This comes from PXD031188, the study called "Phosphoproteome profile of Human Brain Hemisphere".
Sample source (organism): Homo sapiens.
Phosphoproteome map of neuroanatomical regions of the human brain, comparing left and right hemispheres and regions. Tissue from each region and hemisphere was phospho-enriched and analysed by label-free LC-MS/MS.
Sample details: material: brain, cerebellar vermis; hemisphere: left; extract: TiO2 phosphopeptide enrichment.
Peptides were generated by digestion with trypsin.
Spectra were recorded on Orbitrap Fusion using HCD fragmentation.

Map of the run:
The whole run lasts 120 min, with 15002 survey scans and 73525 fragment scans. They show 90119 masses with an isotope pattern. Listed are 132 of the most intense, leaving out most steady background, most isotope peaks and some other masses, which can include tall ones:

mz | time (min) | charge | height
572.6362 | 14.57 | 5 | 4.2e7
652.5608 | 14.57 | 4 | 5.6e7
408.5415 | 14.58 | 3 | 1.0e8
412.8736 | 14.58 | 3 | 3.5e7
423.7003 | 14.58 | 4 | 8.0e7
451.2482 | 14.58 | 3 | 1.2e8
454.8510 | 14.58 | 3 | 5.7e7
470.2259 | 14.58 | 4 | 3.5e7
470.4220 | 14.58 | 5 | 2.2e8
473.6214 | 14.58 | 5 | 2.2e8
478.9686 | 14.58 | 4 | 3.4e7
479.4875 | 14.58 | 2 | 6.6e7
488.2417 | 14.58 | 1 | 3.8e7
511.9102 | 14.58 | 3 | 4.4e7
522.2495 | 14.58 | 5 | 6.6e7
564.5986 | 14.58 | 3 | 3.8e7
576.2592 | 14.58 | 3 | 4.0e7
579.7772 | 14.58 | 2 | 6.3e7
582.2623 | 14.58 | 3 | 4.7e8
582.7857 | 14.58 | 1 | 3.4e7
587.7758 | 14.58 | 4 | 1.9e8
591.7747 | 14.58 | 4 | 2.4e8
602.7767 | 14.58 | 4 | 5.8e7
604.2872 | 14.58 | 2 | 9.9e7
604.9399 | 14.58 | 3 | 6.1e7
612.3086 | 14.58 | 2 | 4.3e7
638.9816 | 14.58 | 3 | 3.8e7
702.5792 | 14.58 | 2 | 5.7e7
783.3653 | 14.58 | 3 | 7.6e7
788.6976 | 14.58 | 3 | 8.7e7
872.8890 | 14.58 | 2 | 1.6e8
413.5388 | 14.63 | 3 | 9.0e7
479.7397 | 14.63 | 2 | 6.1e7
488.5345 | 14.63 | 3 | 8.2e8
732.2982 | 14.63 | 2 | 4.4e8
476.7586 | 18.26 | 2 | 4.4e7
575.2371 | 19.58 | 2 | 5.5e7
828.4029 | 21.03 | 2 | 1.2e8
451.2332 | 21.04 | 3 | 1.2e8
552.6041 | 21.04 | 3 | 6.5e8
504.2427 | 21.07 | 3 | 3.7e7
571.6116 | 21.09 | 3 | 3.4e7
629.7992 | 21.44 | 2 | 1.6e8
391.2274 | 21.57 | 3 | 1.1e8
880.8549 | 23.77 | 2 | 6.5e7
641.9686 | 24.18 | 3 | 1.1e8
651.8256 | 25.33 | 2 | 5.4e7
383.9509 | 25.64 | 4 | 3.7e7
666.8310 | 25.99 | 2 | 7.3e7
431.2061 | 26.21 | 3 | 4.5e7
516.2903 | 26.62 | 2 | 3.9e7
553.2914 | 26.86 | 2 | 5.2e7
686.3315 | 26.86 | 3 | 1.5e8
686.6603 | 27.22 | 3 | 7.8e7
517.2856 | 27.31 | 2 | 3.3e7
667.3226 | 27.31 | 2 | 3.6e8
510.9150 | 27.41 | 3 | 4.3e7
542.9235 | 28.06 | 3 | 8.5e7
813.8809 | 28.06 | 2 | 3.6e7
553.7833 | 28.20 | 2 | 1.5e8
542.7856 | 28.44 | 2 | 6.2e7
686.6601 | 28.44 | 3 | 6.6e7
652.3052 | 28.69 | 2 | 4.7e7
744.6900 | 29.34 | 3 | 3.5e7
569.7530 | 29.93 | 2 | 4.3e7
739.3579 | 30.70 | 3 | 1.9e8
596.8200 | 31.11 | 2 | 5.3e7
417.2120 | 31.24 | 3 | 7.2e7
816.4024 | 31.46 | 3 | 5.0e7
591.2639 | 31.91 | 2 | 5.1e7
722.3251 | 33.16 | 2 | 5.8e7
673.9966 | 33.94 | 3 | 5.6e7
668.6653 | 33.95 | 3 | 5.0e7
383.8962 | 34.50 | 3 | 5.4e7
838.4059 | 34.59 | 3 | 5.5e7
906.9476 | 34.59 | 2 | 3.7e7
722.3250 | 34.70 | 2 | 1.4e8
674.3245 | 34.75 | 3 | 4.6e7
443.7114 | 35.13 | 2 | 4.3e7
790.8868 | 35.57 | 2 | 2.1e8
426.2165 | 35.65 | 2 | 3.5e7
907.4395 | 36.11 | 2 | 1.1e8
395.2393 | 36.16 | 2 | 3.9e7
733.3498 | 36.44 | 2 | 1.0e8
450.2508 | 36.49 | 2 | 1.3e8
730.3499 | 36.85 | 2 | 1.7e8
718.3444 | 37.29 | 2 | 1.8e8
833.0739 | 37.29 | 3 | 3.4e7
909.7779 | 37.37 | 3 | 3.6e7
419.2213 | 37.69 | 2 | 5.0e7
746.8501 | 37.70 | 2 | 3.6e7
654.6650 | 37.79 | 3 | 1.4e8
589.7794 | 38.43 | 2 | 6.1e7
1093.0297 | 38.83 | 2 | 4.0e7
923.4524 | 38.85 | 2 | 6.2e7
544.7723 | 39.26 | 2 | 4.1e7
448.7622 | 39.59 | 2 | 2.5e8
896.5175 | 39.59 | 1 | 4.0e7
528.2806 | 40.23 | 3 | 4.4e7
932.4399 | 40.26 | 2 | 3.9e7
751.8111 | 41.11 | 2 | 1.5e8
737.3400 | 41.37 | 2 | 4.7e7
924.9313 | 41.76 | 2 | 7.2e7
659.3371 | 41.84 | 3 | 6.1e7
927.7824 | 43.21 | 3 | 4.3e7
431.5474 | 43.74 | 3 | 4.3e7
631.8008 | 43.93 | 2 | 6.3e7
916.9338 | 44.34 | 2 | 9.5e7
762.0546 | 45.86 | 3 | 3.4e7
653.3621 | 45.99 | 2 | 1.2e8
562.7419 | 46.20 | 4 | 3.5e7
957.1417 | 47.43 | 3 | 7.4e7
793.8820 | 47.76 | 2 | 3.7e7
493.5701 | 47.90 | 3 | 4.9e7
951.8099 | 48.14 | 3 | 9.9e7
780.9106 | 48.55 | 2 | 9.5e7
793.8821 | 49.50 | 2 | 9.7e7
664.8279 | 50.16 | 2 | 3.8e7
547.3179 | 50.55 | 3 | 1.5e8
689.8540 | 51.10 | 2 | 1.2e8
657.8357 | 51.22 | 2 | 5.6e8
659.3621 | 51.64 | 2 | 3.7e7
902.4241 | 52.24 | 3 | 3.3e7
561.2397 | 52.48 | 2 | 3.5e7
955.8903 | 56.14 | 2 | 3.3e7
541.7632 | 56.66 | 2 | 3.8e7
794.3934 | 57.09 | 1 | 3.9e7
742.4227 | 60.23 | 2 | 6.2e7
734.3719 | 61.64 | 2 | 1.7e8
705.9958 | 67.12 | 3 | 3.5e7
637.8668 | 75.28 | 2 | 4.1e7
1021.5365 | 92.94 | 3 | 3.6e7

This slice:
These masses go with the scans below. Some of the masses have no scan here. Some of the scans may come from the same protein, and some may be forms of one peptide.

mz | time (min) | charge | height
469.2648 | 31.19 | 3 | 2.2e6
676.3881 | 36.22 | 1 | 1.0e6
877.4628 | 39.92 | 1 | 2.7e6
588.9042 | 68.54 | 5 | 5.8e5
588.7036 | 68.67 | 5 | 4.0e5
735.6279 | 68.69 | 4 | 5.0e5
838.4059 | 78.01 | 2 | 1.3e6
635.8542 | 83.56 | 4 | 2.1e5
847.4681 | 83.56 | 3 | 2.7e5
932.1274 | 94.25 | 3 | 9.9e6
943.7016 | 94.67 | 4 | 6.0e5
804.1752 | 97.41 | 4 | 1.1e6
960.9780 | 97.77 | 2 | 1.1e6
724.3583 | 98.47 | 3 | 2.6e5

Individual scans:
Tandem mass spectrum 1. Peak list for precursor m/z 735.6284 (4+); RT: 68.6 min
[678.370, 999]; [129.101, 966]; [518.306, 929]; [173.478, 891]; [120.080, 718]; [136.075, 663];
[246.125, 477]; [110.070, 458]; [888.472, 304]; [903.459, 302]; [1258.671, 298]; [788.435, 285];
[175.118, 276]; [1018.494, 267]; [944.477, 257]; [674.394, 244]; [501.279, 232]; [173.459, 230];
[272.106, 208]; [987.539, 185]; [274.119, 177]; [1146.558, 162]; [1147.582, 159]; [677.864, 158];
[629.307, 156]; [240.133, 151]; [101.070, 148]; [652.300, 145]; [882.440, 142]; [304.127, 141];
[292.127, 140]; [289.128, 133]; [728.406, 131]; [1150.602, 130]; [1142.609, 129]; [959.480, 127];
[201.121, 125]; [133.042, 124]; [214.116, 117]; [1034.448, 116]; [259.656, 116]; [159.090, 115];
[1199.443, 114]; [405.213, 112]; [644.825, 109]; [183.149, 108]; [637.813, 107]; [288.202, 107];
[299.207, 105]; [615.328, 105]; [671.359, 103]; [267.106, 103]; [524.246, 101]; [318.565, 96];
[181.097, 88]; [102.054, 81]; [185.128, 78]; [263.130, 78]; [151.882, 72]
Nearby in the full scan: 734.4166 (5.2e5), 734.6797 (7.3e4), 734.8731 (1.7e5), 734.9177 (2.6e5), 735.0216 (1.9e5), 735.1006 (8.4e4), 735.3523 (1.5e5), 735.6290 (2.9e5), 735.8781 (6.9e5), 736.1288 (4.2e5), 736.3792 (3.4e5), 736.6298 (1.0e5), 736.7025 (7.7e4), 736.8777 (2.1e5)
Interpretation: KC[Carbamidomethyl]IGGVIFFHETLYQKDDNGVPFVR (fairly high)
From: Fructose-bisphosphate aldolase C (ALDOC, P09972)
Annotated peaks: 101.070: Imm-Q; 102.054: Imm-E; 110.070: Imm-H; 120.080: Imm-F; 133.042: Imm-C(cam); 136.075: Imm-Y; 175.118: y1; 214.116: internal-GGV; 246.125: internal-C[Carbamidomethyl]I-CO; 259.656: y4(2+); 267.106: internal-HE; 272.106: b2-NH3; 274.119: internal-C[Carbamidomethyl]I; 289.128: b2; 292.127: internal-YQ; 405.213: internal-LYQ; 501.279: y4-NH3; 518.306: y4; 615.328: b6; 629.307: y11-NH3(2+); 644.825: b11(2+); 674.394: y6; 728.406: b7; 788.435: y7; 903.459: y8; 959.480: y16(2+); 1018.494: y9

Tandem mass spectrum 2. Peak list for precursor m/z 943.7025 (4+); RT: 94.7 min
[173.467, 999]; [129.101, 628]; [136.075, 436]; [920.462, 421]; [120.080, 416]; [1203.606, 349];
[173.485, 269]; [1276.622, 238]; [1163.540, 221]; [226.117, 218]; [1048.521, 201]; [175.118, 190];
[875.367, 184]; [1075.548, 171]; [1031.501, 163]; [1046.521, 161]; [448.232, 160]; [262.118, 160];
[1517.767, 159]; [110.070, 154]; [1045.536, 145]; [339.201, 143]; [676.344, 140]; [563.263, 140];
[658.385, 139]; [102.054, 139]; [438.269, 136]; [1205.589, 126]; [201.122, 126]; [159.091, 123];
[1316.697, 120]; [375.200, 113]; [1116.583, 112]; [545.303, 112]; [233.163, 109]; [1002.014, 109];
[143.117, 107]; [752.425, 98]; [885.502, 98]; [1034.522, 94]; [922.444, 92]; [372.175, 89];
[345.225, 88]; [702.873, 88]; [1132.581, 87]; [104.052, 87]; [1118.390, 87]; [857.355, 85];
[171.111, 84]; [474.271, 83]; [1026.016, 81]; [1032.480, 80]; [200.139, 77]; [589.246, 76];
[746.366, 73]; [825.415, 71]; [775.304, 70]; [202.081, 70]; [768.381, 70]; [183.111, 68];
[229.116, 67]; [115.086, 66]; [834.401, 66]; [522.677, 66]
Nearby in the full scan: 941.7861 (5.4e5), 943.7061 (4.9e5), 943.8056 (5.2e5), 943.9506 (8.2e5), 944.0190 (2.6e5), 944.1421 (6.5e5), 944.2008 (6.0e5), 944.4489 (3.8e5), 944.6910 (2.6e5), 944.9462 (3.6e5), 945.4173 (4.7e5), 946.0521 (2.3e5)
Interpretation: SKDEEADNDNYEVLFNLEELKLDQPFIDC[Carbamidomethyl]IR (fairly high)
From: Prolyl endopeptidase-like (PREPL, Q4J6C6)
Annotated peaks: 102.054: Imm-E; 120.080: Imm-F; 136.075: Imm-Y; 175.118: y1; 372.175: internal-LEE; 375.200: internal-LFN; 448.232: y3; 474.271: internal-VLFN; 563.263: y4; 589.246: b5; 676.344: y5; 702.873: y11(2+); 775.304: b7; 920.462: y7; 1002.014: y16(2+); 1031.501: y8-NH3; 1048.521: y8; 1075.548: y17(2+); 1163.540: y9; 1276.622: y10

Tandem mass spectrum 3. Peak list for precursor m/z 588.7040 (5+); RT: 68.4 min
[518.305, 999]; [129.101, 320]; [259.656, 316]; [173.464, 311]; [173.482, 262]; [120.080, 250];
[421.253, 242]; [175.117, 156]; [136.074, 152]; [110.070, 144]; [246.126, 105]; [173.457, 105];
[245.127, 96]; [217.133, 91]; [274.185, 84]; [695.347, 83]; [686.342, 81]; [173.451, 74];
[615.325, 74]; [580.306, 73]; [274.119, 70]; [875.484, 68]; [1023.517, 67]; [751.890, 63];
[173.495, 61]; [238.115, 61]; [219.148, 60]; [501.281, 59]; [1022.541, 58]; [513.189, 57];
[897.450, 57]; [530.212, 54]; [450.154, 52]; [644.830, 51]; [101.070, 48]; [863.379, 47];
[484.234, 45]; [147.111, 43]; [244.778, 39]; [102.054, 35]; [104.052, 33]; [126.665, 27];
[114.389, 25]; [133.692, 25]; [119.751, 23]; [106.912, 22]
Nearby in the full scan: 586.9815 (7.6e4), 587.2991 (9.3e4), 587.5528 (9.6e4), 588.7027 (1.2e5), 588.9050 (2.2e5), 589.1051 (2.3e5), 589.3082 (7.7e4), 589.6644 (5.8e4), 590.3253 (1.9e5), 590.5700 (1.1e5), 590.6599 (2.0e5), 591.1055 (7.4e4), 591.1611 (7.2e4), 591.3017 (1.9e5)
The same neutral mass as scan 1, in a different charge state and at about the same time. Recurring here: that scan's b6, b11(2+), y1, y4 and y4(2+).
Interpretation: KC[Carbamidomethyl]IGGVIFFHETLYQKDDNGVPFVR (high)
From: Fructose-bisphosphate aldolase C (ALDOC, P09972)
Annotated peaks: 101.070: Imm-Q; 102.054: Imm-E; 110.070: Imm-H; 120.080: Imm-F; 136.074: Imm-Y; 175.117: y1; 217.133: internal-PF-CO; 245.127: internal-PF; 246.126: internal-C[Carbamidomethyl]I-CO; 259.656: y4(2+); 274.119: internal-C[Carbamidomethyl]I; 274.185: y2; 421.253: y3; 501.281: y4-NH3; 518.305: y4; 580.306: b10(2+); 615.325: b6; 644.830: b11(2+); 686.342: b12-H2O(2+); 695.347: b12(2+); 751.890: b13(2+); 875.484: b8; 897.450: b15(2+); 1022.541: b9

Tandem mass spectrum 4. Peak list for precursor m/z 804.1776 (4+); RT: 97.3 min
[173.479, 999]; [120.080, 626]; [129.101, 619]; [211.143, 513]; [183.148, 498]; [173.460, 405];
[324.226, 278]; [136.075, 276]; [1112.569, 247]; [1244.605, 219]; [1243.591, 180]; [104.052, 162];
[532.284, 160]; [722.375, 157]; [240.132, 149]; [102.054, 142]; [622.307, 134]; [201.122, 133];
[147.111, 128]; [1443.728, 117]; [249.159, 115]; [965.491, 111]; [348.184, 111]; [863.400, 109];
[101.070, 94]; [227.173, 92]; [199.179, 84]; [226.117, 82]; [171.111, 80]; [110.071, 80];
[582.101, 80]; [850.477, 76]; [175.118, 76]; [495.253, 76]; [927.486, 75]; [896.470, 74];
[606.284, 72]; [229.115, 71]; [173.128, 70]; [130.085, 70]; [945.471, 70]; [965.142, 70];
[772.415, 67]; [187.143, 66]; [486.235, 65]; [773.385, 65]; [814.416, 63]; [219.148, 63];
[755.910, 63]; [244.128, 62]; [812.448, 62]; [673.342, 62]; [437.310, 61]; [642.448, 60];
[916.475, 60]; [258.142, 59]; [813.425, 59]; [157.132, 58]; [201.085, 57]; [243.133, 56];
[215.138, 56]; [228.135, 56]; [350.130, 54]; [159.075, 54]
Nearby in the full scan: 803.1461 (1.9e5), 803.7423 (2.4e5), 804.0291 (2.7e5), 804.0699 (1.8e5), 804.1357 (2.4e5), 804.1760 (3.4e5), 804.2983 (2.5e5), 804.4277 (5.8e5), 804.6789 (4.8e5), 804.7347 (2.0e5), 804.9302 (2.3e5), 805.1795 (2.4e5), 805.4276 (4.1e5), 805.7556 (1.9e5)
Interpretation: IPILYGEVEKLEESAVTVMFDKVQFSNK (fairly high)
From: Methionine adenosyltransferase 2 subunit beta (MAT2B, Q9NZL9)
Annotated peaks: 101.070: Imm-Q; 102.054: Imm-E; 104.052: Imm-M; 120.080: Imm-F; 129.101: y1-H2O; 130.085: y1-NH3; 136.075: Imm-Y; 147.111: y1; 159.075: internal-SA; 171.111: internal-AV; 173.128: internal-VT-CO; 183.148: a2; 199.179: internal-IL-CO; 201.122: internal-VT; 211.143: b2; 215.138: internal-LE-CO; 227.173: internal-IL; 229.115: internal-EV; 240.132: internal-EK-H2O; 243.133: internal-LE; 244.128: y2-NH3; 258.142: internal-EK; 324.226: b3; 348.184: y3; 350.130: internal-YGE; 437.310: b4; 495.253: y4; 606.284: y5-NH3; 622.307: y10(2+); 722.375: y6; 850.477: y7; 927.486: b17-H2O(2+); 965.491: y8; 1112.569: y9; 1243.591: y10; 1443.728: y12

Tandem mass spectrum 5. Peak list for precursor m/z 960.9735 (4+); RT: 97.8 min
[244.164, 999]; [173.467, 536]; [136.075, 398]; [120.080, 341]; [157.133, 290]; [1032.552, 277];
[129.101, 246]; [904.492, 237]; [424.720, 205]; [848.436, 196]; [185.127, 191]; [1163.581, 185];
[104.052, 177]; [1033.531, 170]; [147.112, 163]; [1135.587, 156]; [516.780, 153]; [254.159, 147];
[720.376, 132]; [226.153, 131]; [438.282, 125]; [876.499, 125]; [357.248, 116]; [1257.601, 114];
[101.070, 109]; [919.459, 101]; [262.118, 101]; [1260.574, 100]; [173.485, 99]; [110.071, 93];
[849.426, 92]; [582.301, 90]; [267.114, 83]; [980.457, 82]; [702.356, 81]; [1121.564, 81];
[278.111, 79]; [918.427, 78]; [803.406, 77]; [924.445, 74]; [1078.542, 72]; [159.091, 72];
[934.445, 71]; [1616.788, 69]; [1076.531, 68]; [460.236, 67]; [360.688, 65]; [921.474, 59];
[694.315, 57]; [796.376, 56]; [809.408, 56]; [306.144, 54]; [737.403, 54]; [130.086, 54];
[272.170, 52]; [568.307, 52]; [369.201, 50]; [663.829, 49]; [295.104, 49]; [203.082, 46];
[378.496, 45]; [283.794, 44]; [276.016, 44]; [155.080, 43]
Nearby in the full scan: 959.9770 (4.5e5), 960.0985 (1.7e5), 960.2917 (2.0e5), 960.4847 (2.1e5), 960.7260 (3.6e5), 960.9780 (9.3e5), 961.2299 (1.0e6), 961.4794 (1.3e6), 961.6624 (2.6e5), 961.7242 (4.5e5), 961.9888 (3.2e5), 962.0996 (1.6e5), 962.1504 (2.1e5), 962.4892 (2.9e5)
Interpretation: IAPRPPNSAQMYNFTSFAMVLNEVDKDMESVIPK with an M+1 precursor (very low); IAPRPPNSAQMYN[Deamidated]FTSFAMVLNEVDKDMESVIPK (very low); IAPRPPNSAQMYNFTSFAMVLN[Deamidated]EVDKDMESVIPK (very low)
From: Oxysterol-binding protein-related protein 1 (OSBPL1A, Q9BXW6), if the peptide is right
Annotated peaks (best match): 101.070: Imm-Q; 104.052: Imm-M; 120.080: Imm-F; 129.101: y1-H2O; 130.086: y1-NH3; 136.075: Imm-Y; 147.112: y1; 157.133: a2; 185.127: b2; 203.082: internal-AM; 226.153: y2-H2O; 244.164: y2; 254.159: internal-PR; 262.118: internal-NF; 278.111: internal-YN; 306.144: internal-SFA; 357.248: y3; 438.282: b4; 516.780: b10(2+); 582.301: b11(2+); 663.829: b12(2+); 876.499: a9; 904.492: b9; 1032.552: b10; 1076.531: y19(2+); 1163.581: b11; 1257.601: y22(2+)

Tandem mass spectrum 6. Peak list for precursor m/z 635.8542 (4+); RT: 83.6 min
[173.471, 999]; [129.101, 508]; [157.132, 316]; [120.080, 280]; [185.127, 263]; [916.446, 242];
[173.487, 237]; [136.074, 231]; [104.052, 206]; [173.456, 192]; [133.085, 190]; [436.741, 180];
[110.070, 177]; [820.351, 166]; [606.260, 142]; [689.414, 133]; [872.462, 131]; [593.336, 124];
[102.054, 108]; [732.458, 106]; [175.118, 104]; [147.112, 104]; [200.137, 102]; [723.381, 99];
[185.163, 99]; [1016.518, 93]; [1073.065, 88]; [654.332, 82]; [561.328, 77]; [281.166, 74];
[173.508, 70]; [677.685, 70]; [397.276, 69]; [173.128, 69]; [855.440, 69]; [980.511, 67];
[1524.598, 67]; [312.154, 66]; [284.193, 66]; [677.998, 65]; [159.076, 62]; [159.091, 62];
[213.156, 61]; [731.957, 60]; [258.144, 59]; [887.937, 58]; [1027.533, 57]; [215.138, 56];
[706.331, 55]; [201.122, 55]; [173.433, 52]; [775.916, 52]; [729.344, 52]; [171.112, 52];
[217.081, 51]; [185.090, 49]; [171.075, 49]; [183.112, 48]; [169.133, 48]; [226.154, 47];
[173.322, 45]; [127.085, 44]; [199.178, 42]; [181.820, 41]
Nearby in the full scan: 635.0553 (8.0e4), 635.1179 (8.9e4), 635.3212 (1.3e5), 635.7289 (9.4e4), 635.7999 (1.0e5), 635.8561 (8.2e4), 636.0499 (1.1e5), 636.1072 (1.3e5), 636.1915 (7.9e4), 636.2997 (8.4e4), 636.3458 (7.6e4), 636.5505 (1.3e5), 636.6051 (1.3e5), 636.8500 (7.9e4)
Interpretation: ALVILAKGAEEMETVIPVDVMRR (high)
From: Parkinson disease protein 7 (PARK7, Q99497)
Annotated peaks: 102.054: Imm-E; 104.052: Imm-M; 157.132: a2; 175.118: y1; 185.127: b2; 281.166: y4(2+); 284.193: b3; 312.154: internal-PVD; 397.276: b4; 436.741: y7(2+); 561.328: y4; 593.336: y10(2+); 677.685: y18(3+); 723.381: y12(2+); 855.440: y7-NH3; 872.462: y7; 887.937: y15(2+); 916.446: y16(2+); 980.511: y17(2+)

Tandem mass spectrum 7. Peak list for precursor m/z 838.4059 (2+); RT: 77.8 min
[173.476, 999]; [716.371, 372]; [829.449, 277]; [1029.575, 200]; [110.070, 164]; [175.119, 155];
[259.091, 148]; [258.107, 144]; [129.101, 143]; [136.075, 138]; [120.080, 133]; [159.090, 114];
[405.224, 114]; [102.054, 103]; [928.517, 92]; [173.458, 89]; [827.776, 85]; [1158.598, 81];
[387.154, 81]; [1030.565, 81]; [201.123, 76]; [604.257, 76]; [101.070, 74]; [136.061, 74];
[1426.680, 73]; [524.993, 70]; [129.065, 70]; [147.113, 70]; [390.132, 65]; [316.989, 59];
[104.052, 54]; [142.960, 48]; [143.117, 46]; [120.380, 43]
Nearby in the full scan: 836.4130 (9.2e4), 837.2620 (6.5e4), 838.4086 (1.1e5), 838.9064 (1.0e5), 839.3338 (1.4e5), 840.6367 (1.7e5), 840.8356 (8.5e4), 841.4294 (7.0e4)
Interpretation: GAEEMETVIPVDVMR (high)
From: Parkinson disease protein 7 (PARK7, Q99497)
Annotated peaks: 101.070: a2; 102.054: Imm-E; 104.052: Imm-M; 129.065: b2; 175.119: y1; 258.107: b3; 387.154: b4; 390.132: internal-EEM; 405.224: y3; 716.371: y6; 829.449: y7; 928.517: y8; 1029.575: y9; 1158.598: y10

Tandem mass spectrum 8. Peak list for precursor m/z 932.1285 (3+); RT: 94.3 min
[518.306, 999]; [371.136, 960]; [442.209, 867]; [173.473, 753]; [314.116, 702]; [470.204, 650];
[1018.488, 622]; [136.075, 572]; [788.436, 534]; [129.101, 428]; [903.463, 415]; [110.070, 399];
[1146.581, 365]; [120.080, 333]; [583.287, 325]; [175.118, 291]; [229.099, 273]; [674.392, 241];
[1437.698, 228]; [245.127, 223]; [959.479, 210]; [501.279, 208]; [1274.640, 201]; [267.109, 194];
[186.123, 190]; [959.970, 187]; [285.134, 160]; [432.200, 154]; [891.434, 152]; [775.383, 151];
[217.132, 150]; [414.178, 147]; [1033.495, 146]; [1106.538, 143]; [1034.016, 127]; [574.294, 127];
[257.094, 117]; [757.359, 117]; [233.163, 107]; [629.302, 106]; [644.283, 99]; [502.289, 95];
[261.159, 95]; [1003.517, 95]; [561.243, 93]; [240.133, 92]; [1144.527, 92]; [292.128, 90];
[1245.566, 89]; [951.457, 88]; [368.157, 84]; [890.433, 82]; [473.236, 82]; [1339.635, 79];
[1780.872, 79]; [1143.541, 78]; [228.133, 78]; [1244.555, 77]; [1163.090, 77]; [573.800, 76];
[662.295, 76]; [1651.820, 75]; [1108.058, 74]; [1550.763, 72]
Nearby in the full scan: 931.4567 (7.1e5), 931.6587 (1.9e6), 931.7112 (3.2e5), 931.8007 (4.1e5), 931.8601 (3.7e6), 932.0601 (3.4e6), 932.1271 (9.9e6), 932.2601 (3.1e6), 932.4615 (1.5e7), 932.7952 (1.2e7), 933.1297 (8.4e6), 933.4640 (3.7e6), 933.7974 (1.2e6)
Against scan 3, the neutral mass is about 145.12 Da lighter. Recurring here: that scan's y1 and y4. Shifted by that mass: scan 3's b6 to 470.204 (b5 here).
Interpretation: C[Pyro-carbamidomethyl]IGGVIFFHETLYQKDDNGVPFVR (medium)
From: Fructose-bisphosphate aldolase C (ALDOC, P09972), if the peptide is right
Annotated peaks: 110.070: Imm-H; 120.080: Imm-F; 136.075: Imm-Y; 175.118: y1; 217.132: internal-PF-CO; 228.133: internal-IGG; 229.099: a2; 233.163: internal-IF-CO; 245.127: internal-PF; 257.094: b2; 261.159: internal-IF; 267.109: internal-HE; 285.134: internal-FH; 292.128: internal-YQ; 314.116: b3; 368.157: internal-HET; 371.136: b4; 432.200: internal-FFH; 442.209: a5; 470.204: b5; 501.279: y4-NH3; 518.306: y4; 561.243: internal-FFHE; 573.800: y10(2+); 583.287: b6; 674.392: y6; 788.436: y7; 903.463: y8; 959.479: y16(2+); 1018.488: y9; 1106.538: y18(2+); 1146.581: y10; 1163.090: y19(2+); 1274.640: y11; 1339.635: b12-H2O; 1437.698: y12; 1651.820: y14; 1780.872: y15

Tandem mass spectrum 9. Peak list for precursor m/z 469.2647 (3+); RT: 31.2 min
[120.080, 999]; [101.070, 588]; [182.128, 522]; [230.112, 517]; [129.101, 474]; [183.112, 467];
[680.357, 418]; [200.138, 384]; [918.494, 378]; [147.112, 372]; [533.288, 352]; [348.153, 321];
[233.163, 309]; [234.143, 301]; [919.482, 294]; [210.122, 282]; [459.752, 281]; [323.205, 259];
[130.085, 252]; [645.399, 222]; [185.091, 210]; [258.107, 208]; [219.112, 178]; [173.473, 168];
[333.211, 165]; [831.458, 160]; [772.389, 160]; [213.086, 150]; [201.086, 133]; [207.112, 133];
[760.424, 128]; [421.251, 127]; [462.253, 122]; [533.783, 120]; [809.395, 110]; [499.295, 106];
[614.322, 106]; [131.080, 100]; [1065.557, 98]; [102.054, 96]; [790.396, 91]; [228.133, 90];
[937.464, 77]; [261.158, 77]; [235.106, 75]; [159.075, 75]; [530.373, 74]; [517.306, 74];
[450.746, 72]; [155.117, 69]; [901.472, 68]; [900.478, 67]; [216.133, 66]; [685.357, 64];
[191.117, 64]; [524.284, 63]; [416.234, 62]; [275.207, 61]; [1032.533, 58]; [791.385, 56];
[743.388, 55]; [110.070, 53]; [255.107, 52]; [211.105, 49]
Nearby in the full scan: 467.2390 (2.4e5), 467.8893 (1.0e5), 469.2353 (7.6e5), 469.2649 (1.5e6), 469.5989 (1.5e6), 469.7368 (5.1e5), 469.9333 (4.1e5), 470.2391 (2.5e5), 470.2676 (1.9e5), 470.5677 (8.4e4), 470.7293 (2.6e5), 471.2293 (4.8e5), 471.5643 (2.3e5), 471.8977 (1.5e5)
Interpretation: QVLFSADDRVKK (high)
From: Fructose-bisphosphate aldolase C (ALDOC, P09972)
Annotated peaks: 101.070: a1; 120.080: Imm-F; 129.101: y1-H2O; 130.085: y1-NH3; 131.080: internal-SA-CO; 147.112: y1; 159.075: internal-SA; 200.138: a2; 207.112: internal-FS-CO; 210.122: b2-H2O; 211.105: b2-NH3; 228.133: b2; 233.163: internal-LF-CO; 235.106: internal-FS; 261.158: internal-LF; 275.207: y2; 323.205: y5(2+); 416.234: y7(2+); 450.746: y8-H2O(2+); 459.752: y8(2+); 499.295: internal-DRVK; 524.284: y9-H2O(2+); 530.373: y4; 533.288: y9(2+); 645.399: y5; 760.424: y6; 831.458: y7; 900.478: y8-H2O; 901.472: y8-NH3; 918.494: y8; 1065.557: y9

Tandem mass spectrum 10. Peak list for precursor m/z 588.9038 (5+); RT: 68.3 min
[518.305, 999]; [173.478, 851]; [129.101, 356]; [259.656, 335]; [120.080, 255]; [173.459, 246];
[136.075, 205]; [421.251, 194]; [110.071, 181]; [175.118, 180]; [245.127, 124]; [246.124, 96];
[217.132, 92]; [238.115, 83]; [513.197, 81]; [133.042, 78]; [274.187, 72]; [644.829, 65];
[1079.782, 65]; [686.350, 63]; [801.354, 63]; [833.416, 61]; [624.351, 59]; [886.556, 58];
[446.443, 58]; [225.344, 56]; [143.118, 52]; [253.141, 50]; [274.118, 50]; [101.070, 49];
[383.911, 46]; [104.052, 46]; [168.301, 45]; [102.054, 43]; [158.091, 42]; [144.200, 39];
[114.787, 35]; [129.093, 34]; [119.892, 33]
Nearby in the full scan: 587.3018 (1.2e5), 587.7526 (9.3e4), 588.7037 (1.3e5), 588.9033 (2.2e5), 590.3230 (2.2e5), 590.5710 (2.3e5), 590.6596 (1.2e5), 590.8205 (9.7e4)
Interpretation: KC[Carbamidomethyl]IGGVIFFHETLYQKDDNGVPFVR with an M+1 precursor (fairly high)
From: Fructose-bisphosphate aldolase C (ALDOC, P09972)
Annotated peaks: 101.070: Imm-Q; 102.054: Imm-E; 110.071: Imm-H; 120.080: Imm-F; 133.042: Imm-C(cam); 136.075: Imm-Y; 158.091: y1-NH3; 175.118: y1; 217.132: internal-PF-CO; 245.127: internal-PF; 246.124: internal-C[Carbamidomethyl]I-CO; 259.656: y4(2+); 274.118: internal-C[Carbamidomethyl]I; 274.187: y2; 421.251: y3; 518.305: y4; 644.829: b11(2+); 686.350: b12-H2O(2+); 833.416: b14(2+)

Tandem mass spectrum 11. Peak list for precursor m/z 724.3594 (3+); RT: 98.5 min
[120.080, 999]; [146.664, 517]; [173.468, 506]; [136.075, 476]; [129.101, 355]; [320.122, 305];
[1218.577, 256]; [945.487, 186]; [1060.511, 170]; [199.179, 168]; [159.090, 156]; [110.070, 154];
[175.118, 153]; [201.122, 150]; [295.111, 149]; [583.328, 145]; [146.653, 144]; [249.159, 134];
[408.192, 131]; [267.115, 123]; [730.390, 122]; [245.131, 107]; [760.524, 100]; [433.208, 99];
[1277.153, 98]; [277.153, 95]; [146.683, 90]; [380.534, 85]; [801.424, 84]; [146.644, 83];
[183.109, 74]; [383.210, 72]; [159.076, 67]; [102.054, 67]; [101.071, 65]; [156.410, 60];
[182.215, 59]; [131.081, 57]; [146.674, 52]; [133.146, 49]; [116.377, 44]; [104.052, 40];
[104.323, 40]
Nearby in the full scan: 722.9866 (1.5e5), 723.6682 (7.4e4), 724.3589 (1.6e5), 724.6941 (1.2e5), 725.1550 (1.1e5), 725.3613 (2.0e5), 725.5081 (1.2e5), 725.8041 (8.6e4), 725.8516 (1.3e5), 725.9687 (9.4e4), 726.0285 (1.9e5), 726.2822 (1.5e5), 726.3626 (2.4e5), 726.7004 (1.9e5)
Interpretation: DGFLMYLLSADGSAFSLAHR (high)
From: 1-phosphatidylinositol 4,5-bisphosphate phosphodiesterase delta-1 (PLCD1, P51178)
Annotated peaks: 104.052: Imm-M; 110.070: Imm-H; 120.080: Imm-F; 131.081: internal-SA-CO; 136.075: Imm-Y; 159.076: internal-SA; 175.118: y1; 201.122: internal-LS; 245.131: internal-LM; 249.159: internal-YL-CO; 267.115: internal-MY-CO; 277.153: internal-YL; 295.111: internal-MY; 320.122: b3; 383.210: y3; 408.192: internal-LMY; 433.208: b4; 583.328: y5; 730.390: y6; 801.424: y7; 945.487: y9; 1060.511: y10; 1218.577: y12

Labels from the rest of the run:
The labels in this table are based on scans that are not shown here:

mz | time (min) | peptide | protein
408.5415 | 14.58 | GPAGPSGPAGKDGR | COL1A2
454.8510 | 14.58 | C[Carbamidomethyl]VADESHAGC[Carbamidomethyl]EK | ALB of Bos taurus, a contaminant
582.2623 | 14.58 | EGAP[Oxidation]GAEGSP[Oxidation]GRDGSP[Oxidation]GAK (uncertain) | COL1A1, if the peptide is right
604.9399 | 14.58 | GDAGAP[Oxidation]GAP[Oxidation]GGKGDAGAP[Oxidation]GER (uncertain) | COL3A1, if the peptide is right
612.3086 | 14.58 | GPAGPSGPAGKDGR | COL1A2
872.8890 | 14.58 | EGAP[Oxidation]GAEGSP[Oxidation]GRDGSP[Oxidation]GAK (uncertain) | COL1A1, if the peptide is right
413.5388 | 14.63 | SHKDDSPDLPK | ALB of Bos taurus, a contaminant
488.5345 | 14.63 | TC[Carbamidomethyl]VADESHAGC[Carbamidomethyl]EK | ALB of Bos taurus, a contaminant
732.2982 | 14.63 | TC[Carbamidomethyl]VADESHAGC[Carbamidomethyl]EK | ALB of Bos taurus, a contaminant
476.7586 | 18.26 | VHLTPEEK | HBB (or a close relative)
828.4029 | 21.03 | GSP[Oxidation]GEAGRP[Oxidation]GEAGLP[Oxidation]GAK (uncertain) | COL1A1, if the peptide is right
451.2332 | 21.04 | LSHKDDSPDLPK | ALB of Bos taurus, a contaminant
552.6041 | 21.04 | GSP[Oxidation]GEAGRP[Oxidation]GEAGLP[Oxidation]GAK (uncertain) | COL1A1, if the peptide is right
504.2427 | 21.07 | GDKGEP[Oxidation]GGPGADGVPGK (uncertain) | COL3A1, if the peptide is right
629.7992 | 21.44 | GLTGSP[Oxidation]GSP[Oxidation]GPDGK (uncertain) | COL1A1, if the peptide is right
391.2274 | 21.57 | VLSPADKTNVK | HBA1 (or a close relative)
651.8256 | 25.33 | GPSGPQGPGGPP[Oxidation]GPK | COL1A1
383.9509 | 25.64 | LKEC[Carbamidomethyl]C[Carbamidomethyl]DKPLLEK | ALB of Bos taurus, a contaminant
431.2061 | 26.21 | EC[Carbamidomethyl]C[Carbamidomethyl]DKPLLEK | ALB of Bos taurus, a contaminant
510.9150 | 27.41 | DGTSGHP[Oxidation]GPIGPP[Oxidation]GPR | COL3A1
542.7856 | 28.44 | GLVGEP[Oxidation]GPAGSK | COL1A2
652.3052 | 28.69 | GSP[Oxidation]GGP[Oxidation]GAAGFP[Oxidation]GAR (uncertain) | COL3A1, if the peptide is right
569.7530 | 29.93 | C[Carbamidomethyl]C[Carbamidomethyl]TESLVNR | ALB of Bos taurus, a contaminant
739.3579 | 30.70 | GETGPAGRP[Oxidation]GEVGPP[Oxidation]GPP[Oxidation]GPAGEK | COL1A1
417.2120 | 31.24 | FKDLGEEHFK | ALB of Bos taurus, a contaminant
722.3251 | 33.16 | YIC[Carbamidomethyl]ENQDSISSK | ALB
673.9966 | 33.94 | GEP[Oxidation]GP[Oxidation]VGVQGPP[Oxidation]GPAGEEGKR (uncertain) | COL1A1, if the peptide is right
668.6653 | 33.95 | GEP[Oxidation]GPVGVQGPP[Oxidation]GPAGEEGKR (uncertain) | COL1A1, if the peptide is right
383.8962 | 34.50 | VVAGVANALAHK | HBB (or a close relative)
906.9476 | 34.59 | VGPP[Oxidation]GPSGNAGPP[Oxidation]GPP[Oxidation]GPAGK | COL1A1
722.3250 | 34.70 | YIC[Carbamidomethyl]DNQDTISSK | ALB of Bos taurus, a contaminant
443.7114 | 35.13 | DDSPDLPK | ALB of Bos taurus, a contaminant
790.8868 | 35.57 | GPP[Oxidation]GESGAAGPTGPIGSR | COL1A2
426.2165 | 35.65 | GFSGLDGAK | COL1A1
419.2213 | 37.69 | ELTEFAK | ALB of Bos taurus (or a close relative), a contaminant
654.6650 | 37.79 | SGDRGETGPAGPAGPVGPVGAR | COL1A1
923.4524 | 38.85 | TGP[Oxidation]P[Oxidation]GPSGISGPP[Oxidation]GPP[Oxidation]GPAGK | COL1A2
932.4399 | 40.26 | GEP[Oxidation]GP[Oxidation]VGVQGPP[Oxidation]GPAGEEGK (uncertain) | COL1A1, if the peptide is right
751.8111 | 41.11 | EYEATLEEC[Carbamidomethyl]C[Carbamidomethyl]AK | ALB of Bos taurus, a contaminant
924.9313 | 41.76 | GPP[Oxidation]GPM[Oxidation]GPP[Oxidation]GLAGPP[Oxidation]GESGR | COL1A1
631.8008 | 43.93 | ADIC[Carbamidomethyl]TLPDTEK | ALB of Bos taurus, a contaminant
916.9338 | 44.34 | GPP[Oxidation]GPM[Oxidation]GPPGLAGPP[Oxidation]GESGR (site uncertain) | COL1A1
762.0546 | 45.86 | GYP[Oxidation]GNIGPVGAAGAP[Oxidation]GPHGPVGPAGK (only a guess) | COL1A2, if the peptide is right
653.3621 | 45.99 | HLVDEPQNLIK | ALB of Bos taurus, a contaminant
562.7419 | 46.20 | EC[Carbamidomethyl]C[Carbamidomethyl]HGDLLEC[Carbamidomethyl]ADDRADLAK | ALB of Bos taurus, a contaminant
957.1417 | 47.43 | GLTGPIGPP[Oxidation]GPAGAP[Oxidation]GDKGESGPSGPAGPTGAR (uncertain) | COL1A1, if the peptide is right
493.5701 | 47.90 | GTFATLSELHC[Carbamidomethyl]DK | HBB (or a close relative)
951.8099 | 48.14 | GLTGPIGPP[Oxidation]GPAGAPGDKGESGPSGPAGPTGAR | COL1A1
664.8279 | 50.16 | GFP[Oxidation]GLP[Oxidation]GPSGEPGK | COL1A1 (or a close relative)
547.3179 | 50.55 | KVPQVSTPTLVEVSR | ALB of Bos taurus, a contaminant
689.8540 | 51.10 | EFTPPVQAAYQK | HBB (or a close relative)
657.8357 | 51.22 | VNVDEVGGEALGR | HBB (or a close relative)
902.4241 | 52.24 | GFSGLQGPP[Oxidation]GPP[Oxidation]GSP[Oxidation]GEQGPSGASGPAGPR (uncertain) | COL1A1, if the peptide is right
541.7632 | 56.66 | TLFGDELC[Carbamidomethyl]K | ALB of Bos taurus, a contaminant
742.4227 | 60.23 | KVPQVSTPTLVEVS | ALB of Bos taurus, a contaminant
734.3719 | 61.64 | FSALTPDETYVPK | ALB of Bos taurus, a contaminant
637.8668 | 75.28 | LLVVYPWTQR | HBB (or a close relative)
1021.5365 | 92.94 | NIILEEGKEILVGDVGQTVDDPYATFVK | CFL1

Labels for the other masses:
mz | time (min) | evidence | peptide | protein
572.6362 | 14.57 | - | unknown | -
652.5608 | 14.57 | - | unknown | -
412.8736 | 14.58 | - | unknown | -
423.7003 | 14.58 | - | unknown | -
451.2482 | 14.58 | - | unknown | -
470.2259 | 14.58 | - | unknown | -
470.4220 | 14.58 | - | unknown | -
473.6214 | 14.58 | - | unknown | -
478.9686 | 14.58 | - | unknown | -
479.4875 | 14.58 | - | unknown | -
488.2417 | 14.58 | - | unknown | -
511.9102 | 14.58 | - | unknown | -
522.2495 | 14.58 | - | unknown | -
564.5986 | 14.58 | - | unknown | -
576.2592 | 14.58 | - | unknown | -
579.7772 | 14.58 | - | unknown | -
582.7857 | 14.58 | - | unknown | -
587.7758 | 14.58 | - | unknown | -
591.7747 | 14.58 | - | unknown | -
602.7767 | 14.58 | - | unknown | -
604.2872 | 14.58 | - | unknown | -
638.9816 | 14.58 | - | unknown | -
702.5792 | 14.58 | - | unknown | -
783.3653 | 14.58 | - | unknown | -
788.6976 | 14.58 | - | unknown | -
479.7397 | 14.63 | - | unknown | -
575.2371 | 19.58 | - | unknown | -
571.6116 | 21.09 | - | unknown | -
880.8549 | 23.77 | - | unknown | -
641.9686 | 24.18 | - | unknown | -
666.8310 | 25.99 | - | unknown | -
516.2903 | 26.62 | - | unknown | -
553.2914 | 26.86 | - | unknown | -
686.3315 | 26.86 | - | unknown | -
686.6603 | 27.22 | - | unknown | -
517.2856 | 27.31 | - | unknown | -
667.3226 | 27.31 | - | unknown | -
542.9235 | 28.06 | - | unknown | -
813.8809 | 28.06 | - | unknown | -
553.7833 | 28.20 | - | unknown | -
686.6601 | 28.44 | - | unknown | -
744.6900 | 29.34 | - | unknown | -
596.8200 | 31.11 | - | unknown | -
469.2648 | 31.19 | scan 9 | QVLFSADDRVKK | ALDOC
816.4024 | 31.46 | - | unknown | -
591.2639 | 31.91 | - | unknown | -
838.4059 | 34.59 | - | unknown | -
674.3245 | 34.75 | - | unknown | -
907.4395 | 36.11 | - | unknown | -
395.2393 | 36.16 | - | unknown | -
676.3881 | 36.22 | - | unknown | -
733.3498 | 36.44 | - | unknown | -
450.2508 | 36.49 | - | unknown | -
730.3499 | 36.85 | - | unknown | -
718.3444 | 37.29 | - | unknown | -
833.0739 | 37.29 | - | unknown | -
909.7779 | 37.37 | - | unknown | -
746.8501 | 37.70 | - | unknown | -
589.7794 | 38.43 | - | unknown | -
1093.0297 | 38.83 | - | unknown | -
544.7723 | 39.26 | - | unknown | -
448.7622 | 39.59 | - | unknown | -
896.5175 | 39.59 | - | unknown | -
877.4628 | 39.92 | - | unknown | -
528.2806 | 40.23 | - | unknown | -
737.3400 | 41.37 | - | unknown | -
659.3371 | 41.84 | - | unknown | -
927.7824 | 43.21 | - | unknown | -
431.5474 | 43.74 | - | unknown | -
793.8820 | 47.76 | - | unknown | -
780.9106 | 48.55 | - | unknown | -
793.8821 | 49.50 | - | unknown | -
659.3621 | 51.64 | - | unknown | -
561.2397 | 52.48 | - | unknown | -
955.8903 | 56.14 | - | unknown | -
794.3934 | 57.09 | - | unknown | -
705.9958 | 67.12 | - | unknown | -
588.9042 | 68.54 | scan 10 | KC[Carbamidomethyl]IGGVIFFHETLYQKDDNGVPFVR with an M+1 precursor | ALDOC
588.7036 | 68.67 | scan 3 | KC[Carbamidomethyl]IGGVIFFHETLYQKDDNGVPFVR | ALDOC
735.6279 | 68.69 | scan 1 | KC[Carbamidomethyl]IGGVIFFHETLYQKDDNGVPFVR | ALDOC
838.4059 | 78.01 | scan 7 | GAEEMETVIPVDVMR | PARK7
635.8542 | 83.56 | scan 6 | ALVILAKGAEEMETVIPVDVMRR | PARK7
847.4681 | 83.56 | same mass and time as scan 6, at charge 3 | ALVILAKGAEEMETVIPVDVMRR | PARK7
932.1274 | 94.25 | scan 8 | C[Pyro-carbamidomethyl]IGGVIFFHETLYQKDDNGVPFVR (uncertain) | ALDOC, if the peptide is right
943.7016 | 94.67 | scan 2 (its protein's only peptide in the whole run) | SKDEEADNDNYEVLFNLEELKLDQPFIDC[Carbamidomethyl]IR | PREPL (rests on one peptide)
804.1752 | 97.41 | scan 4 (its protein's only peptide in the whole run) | IPILYGEVEKLEESAVTVMFDKVQFSNK | MAT2B (rests on one peptide)
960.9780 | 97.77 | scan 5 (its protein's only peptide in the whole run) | IAPRPPNSAQMYNFTSFAMVLNEVDKDMESVIPK with an M+1 precursor (only a guess) | OSBPL1A, if the peptide is right (rests on one peptide)
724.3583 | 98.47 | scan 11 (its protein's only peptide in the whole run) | DGFLMYLLSADGSAFSLAHR | PLCD1 (rests on one peptide)

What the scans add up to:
- Scans 1, 3, 9 and 10: 2 peptides of Fructose-bisphosphate aldolase C (ALDOC, P09972). These scans cover residues 61-96 of its 364 residues. Scan 8 may belong here too.
- Scans 6 and 7: 2 peptides of Parkinson disease protein 7 (PARK7, Q99497). These scans cover residues 6-28 of its 189 residues.